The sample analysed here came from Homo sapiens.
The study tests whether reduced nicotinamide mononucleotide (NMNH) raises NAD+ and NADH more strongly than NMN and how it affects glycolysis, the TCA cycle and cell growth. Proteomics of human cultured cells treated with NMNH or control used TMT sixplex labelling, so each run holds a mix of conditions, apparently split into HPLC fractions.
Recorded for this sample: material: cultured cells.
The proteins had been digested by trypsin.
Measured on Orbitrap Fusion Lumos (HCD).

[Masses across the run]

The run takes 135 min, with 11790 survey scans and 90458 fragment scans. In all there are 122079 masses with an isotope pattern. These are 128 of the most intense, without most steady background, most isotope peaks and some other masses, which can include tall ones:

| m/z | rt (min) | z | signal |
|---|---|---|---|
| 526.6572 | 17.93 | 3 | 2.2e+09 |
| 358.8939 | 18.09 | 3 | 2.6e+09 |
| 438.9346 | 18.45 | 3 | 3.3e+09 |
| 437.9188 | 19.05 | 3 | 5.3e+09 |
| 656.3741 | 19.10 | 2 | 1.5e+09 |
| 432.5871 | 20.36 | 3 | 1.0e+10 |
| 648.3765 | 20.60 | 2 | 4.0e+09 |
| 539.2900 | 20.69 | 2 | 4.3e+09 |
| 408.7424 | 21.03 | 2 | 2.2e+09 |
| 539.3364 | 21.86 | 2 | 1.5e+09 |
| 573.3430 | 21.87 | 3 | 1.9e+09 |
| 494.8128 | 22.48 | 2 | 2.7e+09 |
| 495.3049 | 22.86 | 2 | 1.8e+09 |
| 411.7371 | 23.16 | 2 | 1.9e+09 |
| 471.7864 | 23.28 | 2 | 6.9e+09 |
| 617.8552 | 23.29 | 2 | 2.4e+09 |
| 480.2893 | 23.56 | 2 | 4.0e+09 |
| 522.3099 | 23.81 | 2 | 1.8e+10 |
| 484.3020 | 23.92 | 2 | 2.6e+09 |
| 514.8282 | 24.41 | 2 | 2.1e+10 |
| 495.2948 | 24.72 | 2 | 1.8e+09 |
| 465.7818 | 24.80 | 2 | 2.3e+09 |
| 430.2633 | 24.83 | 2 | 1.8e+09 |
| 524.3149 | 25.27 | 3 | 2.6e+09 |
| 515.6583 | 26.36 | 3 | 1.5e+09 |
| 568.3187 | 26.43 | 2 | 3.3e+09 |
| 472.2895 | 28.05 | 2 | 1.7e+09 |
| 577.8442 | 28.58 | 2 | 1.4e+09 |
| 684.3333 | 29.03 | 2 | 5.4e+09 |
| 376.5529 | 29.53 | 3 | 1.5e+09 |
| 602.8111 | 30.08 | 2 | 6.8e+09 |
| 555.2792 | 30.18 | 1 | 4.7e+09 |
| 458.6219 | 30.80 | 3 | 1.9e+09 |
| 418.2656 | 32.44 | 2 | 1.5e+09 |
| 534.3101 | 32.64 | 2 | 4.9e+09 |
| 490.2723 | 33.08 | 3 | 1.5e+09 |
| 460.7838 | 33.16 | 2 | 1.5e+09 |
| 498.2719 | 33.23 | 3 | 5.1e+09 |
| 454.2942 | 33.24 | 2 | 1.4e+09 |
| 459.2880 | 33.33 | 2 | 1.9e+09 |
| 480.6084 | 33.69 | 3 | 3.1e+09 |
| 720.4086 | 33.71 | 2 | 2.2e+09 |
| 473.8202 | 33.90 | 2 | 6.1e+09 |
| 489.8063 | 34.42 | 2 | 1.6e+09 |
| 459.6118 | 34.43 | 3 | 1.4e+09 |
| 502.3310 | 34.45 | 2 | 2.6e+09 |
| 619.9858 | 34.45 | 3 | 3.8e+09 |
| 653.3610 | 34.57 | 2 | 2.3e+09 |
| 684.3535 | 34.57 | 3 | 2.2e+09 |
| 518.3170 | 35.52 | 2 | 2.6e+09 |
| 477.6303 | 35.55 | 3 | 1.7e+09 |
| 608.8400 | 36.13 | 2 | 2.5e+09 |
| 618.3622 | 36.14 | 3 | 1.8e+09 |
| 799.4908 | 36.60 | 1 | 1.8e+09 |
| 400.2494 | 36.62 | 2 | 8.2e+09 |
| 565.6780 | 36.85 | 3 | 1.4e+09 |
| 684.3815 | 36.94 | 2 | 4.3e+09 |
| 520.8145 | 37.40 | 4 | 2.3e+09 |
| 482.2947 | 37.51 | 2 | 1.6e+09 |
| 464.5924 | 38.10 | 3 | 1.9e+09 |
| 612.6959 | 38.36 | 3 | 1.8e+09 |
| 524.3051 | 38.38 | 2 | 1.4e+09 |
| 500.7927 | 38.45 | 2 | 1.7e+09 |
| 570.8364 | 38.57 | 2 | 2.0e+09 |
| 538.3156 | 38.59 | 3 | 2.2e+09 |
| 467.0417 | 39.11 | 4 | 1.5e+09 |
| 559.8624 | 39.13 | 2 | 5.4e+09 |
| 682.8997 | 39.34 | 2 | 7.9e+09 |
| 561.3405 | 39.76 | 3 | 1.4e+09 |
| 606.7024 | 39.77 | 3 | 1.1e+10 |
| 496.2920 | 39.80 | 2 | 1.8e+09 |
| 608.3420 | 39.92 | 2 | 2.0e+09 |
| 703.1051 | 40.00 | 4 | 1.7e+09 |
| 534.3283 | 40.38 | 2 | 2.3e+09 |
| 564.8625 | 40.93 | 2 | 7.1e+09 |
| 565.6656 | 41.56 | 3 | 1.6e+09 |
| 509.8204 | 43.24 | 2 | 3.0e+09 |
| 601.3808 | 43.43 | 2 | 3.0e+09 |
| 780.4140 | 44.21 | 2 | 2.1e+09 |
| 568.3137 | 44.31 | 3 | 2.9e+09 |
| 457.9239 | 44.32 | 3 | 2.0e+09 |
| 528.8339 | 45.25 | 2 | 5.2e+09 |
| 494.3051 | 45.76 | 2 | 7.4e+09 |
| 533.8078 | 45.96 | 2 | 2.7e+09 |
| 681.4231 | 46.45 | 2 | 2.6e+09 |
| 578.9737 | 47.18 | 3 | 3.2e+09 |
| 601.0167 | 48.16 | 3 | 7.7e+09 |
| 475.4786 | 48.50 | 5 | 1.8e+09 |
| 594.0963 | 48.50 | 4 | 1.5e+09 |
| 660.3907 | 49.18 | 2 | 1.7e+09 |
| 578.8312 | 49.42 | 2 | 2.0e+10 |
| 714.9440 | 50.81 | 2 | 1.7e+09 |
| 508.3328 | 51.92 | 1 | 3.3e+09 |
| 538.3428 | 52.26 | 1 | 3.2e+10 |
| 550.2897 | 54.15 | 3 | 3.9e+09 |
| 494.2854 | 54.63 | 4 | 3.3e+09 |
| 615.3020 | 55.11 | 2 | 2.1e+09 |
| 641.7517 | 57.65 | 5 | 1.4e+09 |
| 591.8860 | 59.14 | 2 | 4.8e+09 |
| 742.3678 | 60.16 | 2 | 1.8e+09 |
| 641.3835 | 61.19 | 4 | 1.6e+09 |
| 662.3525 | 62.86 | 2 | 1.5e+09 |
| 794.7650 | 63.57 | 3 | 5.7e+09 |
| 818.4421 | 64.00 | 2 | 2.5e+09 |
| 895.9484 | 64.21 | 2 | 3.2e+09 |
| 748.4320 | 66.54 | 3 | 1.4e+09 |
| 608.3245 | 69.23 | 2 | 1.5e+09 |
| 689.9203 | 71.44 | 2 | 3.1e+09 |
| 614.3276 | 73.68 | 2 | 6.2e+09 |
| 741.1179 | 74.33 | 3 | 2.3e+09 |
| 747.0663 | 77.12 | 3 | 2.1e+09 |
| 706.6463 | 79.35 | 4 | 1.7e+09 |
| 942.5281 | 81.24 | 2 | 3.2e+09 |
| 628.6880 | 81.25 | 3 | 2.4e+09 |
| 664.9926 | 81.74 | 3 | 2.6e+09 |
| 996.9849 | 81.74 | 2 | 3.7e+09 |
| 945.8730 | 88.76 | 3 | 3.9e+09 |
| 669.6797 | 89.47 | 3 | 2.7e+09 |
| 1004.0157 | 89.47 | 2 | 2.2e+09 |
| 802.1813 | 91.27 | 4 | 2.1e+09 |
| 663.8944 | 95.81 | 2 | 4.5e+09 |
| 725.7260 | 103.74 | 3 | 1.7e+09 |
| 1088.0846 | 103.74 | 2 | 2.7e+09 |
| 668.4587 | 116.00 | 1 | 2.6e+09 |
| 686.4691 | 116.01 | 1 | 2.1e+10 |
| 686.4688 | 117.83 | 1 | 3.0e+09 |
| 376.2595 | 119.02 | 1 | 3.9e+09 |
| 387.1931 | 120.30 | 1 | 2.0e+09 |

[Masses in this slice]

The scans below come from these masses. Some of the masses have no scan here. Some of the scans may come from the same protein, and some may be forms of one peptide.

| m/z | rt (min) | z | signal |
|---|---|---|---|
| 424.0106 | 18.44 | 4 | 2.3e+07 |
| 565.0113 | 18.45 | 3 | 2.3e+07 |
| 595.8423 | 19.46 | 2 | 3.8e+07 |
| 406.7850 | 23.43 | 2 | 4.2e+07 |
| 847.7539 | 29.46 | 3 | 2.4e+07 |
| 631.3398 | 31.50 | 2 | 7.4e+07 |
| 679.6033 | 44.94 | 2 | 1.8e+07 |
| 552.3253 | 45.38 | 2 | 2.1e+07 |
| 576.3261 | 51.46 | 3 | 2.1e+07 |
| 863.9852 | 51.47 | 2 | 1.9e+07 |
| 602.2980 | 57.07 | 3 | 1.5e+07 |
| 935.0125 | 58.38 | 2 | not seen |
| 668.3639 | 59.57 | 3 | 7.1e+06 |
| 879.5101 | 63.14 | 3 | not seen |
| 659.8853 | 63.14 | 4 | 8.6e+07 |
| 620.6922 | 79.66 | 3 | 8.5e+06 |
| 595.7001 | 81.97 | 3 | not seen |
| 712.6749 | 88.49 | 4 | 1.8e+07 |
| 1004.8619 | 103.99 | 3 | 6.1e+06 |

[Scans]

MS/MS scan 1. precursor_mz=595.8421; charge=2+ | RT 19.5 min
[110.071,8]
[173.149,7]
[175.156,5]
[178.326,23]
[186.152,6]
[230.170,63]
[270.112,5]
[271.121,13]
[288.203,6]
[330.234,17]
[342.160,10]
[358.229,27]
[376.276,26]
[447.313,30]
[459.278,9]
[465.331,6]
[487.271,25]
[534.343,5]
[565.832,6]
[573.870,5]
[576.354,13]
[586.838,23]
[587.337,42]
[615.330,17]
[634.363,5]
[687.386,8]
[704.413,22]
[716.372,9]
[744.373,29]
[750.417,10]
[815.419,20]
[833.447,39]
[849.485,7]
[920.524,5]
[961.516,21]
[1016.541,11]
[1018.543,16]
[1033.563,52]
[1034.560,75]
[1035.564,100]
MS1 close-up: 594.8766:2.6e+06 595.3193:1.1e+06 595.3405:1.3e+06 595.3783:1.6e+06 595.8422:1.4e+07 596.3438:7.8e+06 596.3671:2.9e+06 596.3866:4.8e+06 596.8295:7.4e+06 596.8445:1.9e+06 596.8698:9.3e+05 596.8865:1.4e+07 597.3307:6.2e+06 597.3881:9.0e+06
Marked peaks:
ion	m/z
y1	376.276
y2	447.313
y3	576.354
y4	704.413
b2	358.229
b3	487.271
b4	615.330
b5	744.373
y4-NH3	687.386
a2	330.234
a3	459.278
a4	587.337
precursor-H2O^2+	586.838
tag ion	230.170
Peptide: [+229.1629]-AGEQEAK[+229.1629], 0.65; or [+229.1629]-AGEEQAK[+229.1629], 0.10

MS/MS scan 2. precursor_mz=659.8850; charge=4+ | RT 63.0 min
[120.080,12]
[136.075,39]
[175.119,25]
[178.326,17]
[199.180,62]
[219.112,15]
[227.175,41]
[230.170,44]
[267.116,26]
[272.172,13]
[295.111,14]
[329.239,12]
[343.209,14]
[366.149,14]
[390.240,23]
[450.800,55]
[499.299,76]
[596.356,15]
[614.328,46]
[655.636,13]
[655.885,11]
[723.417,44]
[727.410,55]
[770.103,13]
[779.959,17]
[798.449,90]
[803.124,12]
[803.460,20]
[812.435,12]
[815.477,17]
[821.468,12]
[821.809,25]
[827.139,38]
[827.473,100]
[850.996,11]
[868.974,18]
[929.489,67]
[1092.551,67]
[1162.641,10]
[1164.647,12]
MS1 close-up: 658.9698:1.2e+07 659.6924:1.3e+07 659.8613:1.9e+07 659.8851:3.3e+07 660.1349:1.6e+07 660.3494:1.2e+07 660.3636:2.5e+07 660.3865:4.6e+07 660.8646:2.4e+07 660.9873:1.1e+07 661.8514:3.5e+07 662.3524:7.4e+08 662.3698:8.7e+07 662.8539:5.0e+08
Marked peaks:
ion	m/z
y1	175.119
y8^2+	596.356
y12^2+	812.435
y13^2+	868.974
y16^3+	770.103
b1	329.239
b4^2+	450.800
b9^2+	723.417
b10^2+	779.959
b11^2+	815.477
b12^2+	850.996
precursor-NH3^4+	655.636
immonium F	120.080
tag ion	230.170
precursor-NH3^4+ 13C	655.885
Peptide: [+229.1629]-VVK[+229.1629]DLSSEELAAFQK[+229.1629]ER, 0.99
Source protein: Large ribosomal subunit protein uL11m (MRPL11, Q9Y3B7)

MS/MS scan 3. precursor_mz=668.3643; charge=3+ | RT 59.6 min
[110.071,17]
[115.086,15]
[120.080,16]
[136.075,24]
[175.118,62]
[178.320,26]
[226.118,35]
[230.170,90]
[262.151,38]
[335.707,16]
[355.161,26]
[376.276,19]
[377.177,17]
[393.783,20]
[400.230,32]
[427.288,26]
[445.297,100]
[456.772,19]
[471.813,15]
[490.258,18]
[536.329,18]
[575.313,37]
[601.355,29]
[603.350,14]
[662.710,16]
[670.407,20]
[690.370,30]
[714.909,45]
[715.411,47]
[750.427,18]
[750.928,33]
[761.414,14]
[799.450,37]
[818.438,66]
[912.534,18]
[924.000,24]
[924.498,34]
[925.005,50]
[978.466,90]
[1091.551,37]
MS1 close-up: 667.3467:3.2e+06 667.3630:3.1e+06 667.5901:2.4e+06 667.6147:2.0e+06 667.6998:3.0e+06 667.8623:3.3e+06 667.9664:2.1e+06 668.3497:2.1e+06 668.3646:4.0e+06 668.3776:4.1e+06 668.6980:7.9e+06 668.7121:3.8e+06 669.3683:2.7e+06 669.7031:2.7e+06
Marked peaks:
ion	m/z
y1	175.118
y3	377.177
y4	490.258
y5	603.350
y7	761.414
y8	818.438
y9	978.466
y10	1091.551
b2	445.297
b4	670.407
b4^2+	335.707
b5	799.450
b5^2+	400.230
b6	912.534
b6^2+	456.772
b2-H2O	427.288
internal-PQ	226.118
internal-PQE	355.161
tag ion	230.170
Peptide: K[+229.1629]SPQELLC[+57.0215]GASLISDR, 0.95
Source protein: Prothrombin (F2, P00735, Bos taurus), a common contaminant

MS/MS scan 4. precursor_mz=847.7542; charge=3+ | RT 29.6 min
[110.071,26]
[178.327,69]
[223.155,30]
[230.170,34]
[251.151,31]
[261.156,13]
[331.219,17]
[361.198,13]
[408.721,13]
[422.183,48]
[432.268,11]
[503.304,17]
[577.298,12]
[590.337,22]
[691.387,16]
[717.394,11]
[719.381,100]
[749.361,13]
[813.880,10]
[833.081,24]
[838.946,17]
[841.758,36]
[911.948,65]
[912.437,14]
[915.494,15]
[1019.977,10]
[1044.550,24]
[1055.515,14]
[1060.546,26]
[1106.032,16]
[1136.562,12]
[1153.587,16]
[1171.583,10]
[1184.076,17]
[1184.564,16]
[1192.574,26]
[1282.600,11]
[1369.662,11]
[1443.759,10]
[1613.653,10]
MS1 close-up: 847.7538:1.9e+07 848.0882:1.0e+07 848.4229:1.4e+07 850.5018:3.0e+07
Marked peaks:
ion	m/z
y3	422.183
y8	1153.587
y8^2+	577.298
y10	1369.662
y11^2+	749.361
y12^2+	813.880
y14^2+	911.948
y16^2+	1019.977
y18^2+	1106.032
b1	331.219
b2	432.268
b3	503.304
b4	590.337
b5	719.381
b7	915.494
b8	1044.550
b16^2+	1060.546
b18^2+	1184.076
y8-NH3	1136.562
a5	691.387
precursor-H2O^3+	841.758
tag ion	230.170
Peptide: [+229.1629]-TTASEPVEQSEATSK[+229.1629]DC[+57.0215]SR, 0.99
Source protein: Pre-mRNA-splicing regulator WTAP (WTAP, Q15007)

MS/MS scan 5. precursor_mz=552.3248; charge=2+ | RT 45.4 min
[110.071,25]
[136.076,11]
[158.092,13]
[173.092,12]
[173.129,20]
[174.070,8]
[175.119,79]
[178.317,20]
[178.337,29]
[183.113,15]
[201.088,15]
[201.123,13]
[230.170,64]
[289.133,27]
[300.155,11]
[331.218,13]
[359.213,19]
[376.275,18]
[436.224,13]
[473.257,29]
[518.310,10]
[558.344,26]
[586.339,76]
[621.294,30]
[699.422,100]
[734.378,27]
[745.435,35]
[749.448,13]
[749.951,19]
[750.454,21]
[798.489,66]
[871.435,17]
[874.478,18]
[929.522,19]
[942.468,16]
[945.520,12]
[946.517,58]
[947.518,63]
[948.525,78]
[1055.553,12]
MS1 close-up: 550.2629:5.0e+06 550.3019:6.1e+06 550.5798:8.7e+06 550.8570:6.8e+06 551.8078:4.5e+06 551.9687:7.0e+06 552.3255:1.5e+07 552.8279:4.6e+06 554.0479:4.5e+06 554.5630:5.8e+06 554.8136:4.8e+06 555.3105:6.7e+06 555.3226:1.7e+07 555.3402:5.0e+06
Marked peaks:
ion	m/z
y1	175.119
y4	518.310
y6	745.435
b1	359.213
b2	473.257
b3	586.339
b4	699.422
b5	798.489
b6	929.522
y1-NH3	158.092
y2-NH3	289.133
a1	331.218
a3	558.344
tag ion	230.170
Peptide: [+229.1629]-ENILVMR, 0.99
Source protein: Pre-mRNA-splicing regulator WTAP (WTAP, Q15007)

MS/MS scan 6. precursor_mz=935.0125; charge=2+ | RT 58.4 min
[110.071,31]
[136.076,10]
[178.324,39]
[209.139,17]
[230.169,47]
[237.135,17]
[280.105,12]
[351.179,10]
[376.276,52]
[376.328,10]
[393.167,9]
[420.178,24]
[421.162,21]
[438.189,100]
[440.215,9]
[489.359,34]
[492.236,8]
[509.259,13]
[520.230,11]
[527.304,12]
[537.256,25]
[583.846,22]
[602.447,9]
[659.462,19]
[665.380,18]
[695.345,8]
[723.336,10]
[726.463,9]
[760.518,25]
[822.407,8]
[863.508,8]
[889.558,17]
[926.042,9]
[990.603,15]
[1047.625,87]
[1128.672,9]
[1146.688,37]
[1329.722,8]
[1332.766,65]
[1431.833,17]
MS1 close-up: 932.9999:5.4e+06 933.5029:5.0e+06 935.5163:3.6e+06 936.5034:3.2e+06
Marked peaks:
ion	m/z
y1	376.276
y2	489.359
y3	602.447
y4	659.462
y5	760.518
y6	889.558
y7	990.603
y8	1047.625
y9	1146.688
y10	1332.766
y11	1431.833
b3	438.189
b4	537.256
b5	723.336
b6	822.407
b7^2+	440.215
y9-H2O	1128.672
b3-H2O	420.178
b3-NH3	421.162
b4-NH3	520.230
a4	509.259
a5	695.345
internal-HV-CO	209.139
internal-HV	237.135
internal-NHV	351.179
immonium H	110.071
tag ion	230.169
Peptide: WNHVWVGTETGILK[+229.1629], 0.99
Source protein: WD repeat-containing protein 74 (WDR74, Q6RFH5)

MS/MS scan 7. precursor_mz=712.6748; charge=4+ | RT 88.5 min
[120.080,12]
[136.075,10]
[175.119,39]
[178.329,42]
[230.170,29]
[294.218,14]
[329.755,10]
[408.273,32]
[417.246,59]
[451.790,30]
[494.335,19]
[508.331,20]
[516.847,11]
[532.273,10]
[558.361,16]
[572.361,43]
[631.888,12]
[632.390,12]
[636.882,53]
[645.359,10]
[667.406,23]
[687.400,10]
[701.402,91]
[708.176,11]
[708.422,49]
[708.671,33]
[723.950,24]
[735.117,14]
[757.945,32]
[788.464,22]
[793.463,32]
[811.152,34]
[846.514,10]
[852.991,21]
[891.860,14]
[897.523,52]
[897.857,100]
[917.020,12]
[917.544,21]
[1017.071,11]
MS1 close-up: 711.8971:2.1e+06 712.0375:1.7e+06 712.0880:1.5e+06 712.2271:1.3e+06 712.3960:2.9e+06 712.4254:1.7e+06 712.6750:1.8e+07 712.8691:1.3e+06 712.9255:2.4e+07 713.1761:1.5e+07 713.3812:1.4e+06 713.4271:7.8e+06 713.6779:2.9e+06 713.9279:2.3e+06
Marked peaks: no assignments
Peptide: unidentified

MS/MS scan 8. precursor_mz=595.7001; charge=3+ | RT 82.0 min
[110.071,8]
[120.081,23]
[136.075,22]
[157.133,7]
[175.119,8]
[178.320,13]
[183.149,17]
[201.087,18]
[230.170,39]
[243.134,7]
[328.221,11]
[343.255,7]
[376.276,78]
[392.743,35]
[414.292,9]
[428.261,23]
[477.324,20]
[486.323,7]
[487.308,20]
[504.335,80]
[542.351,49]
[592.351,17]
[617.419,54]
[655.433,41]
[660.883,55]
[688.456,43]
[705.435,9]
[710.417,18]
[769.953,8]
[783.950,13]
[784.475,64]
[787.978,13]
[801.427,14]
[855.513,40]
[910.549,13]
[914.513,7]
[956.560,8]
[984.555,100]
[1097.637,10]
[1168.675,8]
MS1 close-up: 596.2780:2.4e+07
Marked peaks:
ion	m/z
y1	376.276
y2	504.335
y3	617.419
y4	688.456
b1	343.255
b2	414.292
b3	542.351
b4	655.433
b5	784.475
b6	855.513
b7	984.555
b8	1097.637
b9	1168.675
y2-H2O	486.323
y2-NH3	487.308
a7	956.560
internal-EA	201.087
internal-LE	243.134
tag ion	230.170
Peptide: [+229.1629]-IAQLEAELALQK[+229.1629], 0.99
Source protein: Pre-mRNA-splicing regulator WTAP (WTAP, Q15007)

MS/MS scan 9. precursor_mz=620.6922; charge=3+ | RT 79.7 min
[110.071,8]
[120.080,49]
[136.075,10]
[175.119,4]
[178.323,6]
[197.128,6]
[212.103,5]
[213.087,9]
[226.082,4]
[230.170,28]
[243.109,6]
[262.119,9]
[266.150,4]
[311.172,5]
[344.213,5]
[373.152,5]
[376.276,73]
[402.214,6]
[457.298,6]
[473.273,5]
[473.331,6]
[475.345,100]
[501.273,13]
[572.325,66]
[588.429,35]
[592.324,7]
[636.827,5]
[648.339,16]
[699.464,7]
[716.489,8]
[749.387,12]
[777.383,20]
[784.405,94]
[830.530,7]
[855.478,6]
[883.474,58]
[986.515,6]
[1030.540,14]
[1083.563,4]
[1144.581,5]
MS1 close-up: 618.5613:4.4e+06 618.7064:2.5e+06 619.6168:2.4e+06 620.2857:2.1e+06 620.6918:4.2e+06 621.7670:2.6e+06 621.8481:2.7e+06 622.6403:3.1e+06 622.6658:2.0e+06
Marked peaks:
ion	m/z
y1	376.276
y2	475.345
y3	588.429
y4	716.489
y5	830.530
b1	344.213
b2	457.298
b3	572.325
b5	784.405
b6	883.474
b7	1030.540
b8	1144.581
y4-NH3	699.464
a6	855.478
internal-DP	213.087
internal-NQ	243.109
internal-FN	262.119
immonium F	120.080
tag ion	230.170
Peptide: [+229.1629]-NLDPDVFNQIVK[+229.1629], 0.99
Source protein: RNA polymerase II-associated protein 3 (RPAP3, Q9H6T3)

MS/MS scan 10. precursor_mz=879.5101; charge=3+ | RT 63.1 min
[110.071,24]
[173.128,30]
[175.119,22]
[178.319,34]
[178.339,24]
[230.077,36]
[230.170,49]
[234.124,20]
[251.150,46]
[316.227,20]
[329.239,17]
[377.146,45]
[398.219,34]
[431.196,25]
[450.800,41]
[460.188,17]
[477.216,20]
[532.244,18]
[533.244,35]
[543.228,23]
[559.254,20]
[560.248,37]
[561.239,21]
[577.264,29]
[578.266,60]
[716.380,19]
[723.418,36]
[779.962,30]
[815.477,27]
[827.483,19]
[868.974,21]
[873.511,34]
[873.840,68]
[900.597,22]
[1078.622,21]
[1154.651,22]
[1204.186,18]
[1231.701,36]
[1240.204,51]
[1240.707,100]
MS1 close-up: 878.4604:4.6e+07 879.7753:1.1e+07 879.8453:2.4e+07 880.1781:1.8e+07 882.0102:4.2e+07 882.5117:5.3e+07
Same neutral mass as scan 2, at another charge and at about the same time. Shared peaks include that scan's b1, b4^2+, b9^2+, b10^2+, b11^2+, y1 and y13^2+.
Marked peaks:
ion	m/z
y1	175.119
y7	1078.622
y13^2+	868.974
y16^2+	1154.651
b1	329.239
b4	900.597
b4^2+	450.800
b9^2+	723.418
b10^2+	779.962
b11^2+	815.477
b16^2+	1231.701
precursor-H2O^3+	873.511
precursor-NH3^3+	873.840
tag ion	230.170
Peptide: [+229.1629]-VVK[+229.1629]DLSSEELAAFQK[+229.1629]ER, 0.90
Source protein: Large ribosomal subunit protein uL11m (MRPL11, Q9Y3B7)

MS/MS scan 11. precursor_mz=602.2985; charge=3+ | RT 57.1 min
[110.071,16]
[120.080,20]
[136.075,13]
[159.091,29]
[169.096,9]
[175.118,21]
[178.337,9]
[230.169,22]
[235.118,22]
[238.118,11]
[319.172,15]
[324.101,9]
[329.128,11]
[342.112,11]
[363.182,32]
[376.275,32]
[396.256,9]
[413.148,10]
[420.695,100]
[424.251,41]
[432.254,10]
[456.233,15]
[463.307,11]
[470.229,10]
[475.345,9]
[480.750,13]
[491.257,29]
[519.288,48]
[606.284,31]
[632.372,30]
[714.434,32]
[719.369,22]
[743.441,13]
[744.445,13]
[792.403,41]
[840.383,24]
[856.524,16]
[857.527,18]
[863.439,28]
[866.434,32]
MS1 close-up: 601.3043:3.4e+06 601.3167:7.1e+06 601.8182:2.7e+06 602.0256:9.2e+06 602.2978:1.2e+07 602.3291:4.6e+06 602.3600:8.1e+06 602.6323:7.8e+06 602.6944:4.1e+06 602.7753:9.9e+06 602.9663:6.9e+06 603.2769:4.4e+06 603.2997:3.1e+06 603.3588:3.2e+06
Marked peaks:
ion	m/z
y1	175.118
y4	491.257
y5	606.284
y6	719.369
y7	866.434
b2	424.251
b4^2+	363.182
b5	840.383
b5^2+	420.695
b6^2+	470.229
a2	396.256
immonium H	110.071
immonium F	120.080
immonium W	159.091
tag ion	230.169
Peptide: [+229.1629]-GHWDDVFLDSTQR, 0.99
Source protein: RNA polymerase II-associated protein 3 (RPAP3, Q9H6T3)

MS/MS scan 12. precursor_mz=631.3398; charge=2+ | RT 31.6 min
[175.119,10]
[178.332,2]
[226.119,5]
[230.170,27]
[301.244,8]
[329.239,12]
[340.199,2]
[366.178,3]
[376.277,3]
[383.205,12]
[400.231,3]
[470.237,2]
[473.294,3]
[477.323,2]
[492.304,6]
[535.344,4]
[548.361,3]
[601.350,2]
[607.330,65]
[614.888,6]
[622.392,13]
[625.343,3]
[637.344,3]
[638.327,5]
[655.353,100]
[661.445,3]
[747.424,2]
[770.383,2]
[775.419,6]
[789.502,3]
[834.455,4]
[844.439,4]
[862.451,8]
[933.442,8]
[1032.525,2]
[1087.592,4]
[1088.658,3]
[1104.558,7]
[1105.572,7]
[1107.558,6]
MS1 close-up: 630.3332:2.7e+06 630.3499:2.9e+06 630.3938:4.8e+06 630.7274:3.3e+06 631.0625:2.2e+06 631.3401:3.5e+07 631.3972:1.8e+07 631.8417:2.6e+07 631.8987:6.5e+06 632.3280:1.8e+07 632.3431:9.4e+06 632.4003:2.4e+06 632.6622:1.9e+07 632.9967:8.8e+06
Marked peaks:
ion	m/z
y1	175.119
y3	400.231
y6	655.353
y7	770.383
y8	933.442
b1	329.239
b2	492.304
b3	607.330
b5	775.419
b6	862.451
y3-NH3	383.205
y4-NH3	470.237
y6-H2O	637.344
y6-NH3	638.327
b6-H2O	844.439
a1	301.244
a5	747.424
a6	834.455
internal-PQ	226.119
tag ion	230.170
Peptide: [+229.1629]-VYDPASPQR, 0.99
Source protein: WD repeat-containing protein 74 (WDR74, Q6RFH5)

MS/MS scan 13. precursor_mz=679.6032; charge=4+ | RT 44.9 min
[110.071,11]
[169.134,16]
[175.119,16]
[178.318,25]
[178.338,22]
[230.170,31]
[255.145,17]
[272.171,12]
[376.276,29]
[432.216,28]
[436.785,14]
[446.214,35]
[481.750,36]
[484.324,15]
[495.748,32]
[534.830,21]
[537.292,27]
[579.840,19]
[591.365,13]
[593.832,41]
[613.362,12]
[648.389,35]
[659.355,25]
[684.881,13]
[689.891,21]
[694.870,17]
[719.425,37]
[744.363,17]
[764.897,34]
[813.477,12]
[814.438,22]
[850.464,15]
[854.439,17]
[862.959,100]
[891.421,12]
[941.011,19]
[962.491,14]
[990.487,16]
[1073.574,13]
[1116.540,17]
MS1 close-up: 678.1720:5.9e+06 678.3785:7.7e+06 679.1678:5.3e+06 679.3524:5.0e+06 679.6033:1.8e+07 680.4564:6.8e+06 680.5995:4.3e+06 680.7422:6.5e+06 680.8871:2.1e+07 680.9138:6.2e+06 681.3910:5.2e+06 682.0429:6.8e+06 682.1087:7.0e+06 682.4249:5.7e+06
Marked peaks:
ion	m/z
y1	175.119
y2	272.171
y4	484.324
y5	613.362
y7	813.477
y9^2+	534.830
y12^2+	684.881
y13^2+	764.897
y14^2+	814.438
y15^2+	862.959
b5	891.421
b5^2+	446.214
b6	990.487
b6^2+	495.748
b17^3+	744.363
y2-NH3	255.145
y15-NH3^2+	854.439
a6	962.491
tag ion	230.170
Peptide: [+229.1629]-REEC[+57.0215]SVPVC[+57.0215]GQDRVTVEVIPR isolated at M+1, 0.99
Source protein: Prothrombin (F2, P00735, Bos taurus), a common contaminant

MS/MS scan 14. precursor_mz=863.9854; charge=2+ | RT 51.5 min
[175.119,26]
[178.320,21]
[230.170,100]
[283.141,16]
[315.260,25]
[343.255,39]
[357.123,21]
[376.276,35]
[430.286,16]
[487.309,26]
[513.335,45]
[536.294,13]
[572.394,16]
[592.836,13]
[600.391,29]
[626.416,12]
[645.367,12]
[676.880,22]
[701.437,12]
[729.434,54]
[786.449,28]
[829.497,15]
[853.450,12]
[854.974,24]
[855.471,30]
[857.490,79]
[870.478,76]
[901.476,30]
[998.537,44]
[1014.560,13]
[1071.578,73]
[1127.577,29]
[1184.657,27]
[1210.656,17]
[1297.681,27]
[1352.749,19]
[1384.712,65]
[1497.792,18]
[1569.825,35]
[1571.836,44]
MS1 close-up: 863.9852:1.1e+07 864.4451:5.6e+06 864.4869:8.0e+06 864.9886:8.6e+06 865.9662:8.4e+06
Marked peaks:
ion	m/z
y1	175.119
y6	645.367
y8	870.478
y9	998.537
y10	1127.577
y12	1297.681
y13	1384.712
b1	343.255
b2	430.286
b3	487.309
b4	600.391
b5	729.434
b6	857.490
b10	1210.656
y8-NH3	853.450
a1	315.260
a4	572.394
a5	701.437
a6	829.497
precursor-H2O^2+	854.974
precursor-NH3^2+	855.471
internal-PQG	283.141
tag ion	230.170
Peptide: [+229.1629]-LSGLEQPQGALQTR, 0.99
Source protein: WD repeat-containing protein 74 (WDR74, Q6RFH5)

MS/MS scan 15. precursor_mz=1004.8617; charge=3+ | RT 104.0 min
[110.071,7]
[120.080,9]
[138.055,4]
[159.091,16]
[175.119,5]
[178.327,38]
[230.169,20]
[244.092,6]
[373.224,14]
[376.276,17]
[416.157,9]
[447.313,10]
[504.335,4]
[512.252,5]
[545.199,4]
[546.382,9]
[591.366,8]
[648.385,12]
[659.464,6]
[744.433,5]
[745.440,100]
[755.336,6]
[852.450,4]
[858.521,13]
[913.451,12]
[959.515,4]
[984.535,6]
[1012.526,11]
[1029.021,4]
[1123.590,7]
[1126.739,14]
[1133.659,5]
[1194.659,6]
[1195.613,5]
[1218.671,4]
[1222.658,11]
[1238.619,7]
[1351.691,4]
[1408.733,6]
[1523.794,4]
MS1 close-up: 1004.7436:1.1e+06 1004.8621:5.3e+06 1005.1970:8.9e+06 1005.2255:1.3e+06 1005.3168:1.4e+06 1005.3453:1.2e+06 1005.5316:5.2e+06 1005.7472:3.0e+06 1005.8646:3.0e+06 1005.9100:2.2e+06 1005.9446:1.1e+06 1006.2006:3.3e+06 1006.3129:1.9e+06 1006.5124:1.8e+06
Marked peaks:
ion	m/z
y1	376.276
y2	504.335
y3	591.366
y4	648.385
y5	745.440
y5^2+	373.224
y6	858.521
y8	1133.659
b3	416.157
b7	913.451
b8	1012.526
b10	1222.658
b11	1408.733
a10	1194.659
internal-DQ	244.092
internal-PIWD	512.252
internal-WDQD	545.199
internal-PIWDQD	755.336
immonium F	120.080
immonium W	159.091
tag ion	230.169
Peptide: NDWLDLRVPIWDQDIQFLPGSQK[+229.1629], 0.99
Source protein: WD repeat-containing protein 74 (WDR74, Q6RFH5)

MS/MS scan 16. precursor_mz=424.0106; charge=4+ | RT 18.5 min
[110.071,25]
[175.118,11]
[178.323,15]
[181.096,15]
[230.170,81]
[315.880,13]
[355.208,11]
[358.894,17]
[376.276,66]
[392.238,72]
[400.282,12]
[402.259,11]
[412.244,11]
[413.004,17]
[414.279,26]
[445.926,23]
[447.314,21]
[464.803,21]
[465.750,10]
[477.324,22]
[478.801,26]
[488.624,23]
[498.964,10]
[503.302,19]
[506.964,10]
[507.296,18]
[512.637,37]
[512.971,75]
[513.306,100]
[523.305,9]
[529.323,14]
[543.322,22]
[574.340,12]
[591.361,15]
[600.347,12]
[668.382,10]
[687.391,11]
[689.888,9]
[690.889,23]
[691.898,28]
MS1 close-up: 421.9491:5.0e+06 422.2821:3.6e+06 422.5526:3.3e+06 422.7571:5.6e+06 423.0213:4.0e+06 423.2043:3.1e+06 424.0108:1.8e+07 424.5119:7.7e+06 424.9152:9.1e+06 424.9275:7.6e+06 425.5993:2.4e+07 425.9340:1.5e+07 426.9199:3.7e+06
Marked peaks:
ion	m/z
y1	376.276
y2	477.324
y3	591.361
y3-NH3	574.340
b3-NH3^2+	414.279
b4-NH3^2+	478.801
b5-NH3^2+	543.322
b6-NH3^2+	600.347
tag ion	230.170
Peptide: [+229.1629]-K[+229.1629]TREENTK[+229.1629], 0.90
Source protein: RNA polymerase II-associated protein 3 (RPAP3, Q9H6T3)

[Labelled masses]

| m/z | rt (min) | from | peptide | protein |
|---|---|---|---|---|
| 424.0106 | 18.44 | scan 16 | [+229.1629]-K[+229.1629]TREENTK[+229.1629] | RPAP3 |
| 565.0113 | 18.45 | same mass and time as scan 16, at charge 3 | [+229.1629]-K[+229.1629]TREENTK[+229.1629] | RPAP3 |
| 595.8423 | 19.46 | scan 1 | [+229.1629]-AGEQEAK[+229.1629] (uncertain) | - |
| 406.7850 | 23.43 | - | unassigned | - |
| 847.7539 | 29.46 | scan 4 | [+229.1629]-TTASEPVEQSEATSK[+229.1629]DC[+57.0215]SR | WTAP |
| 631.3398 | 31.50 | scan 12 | [+229.1629]-VYDPASPQR | WDR74 |
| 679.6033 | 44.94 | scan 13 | [+229.1629]-REEC[+57.0215]SVPVC[+57.0215]GQDRVTVEVIPR isolated at M+1 | F2 of Bos taurus, a contaminant |
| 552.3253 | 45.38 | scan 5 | [+229.1629]-ENILVMR | WTAP |
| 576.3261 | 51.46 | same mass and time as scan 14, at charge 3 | [+229.1629]-LSGLEQPQGALQTR | WDR74 |
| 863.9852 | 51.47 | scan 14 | [+229.1629]-LSGLEQPQGALQTR | WDR74 |
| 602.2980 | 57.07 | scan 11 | [+229.1629]-GHWDDVFLDSTQR | RPAP3 |
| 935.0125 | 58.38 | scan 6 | WNHVWVGTETGILK[+229.1629] | WDR74 |
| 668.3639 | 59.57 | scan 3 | K[+229.1629]SPQELLC[+57.0215]GASLISDR | F2 of Bos taurus, a contaminant |
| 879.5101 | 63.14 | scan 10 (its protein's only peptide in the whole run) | [+229.1629]-VVK[+229.1629]DLSSEELAAFQK[+229.1629]ER | MRPL11 (rests on one peptide) |
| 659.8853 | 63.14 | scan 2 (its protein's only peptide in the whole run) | [+229.1629]-VVK[+229.1629]DLSSEELAAFQK[+229.1629]ER | MRPL11 (rests on one peptide) |
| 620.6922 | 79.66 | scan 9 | [+229.1629]-NLDPDVFNQIVK[+229.1629] | RPAP3 |
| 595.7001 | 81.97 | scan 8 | [+229.1629]-IAQLEAELALQK[+229.1629] | WTAP |
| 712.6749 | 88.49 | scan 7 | unassigned | - |
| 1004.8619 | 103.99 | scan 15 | NDWLDLRVPIWDQDIQFLPGSQK[+229.1629] | WDR74 |

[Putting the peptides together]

- Scans 3 and 13: 2 peptides of Prothrombin (F2, P00735, Bos taurus), a common contaminant. These scans cover residues 179-199 and 387-402 of its 625 residues.
- Scans 4, 5 and 8: 3 peptides of Pre-mRNA-splicing regulator WTAP (WTAP, Q15007). These scans cover residues 73-79, 180-191 and 254-272 of its 396 residues.
- Scans 6, 12, 14 and 15: 4 peptides of WD repeat-containing protein 74 (WDR74, Q6RFH5). These scans cover residues 8-21, 175-197, 209-217 and 360-373 of its 385 residues.
- Scans 9, 11 and 16: 3 peptides of RNA polymerase II-associated protein 3 (RPAP3, Q9H6T3). These scans cover residues 75-82, 401-413 and 585-596 of its 665 residues.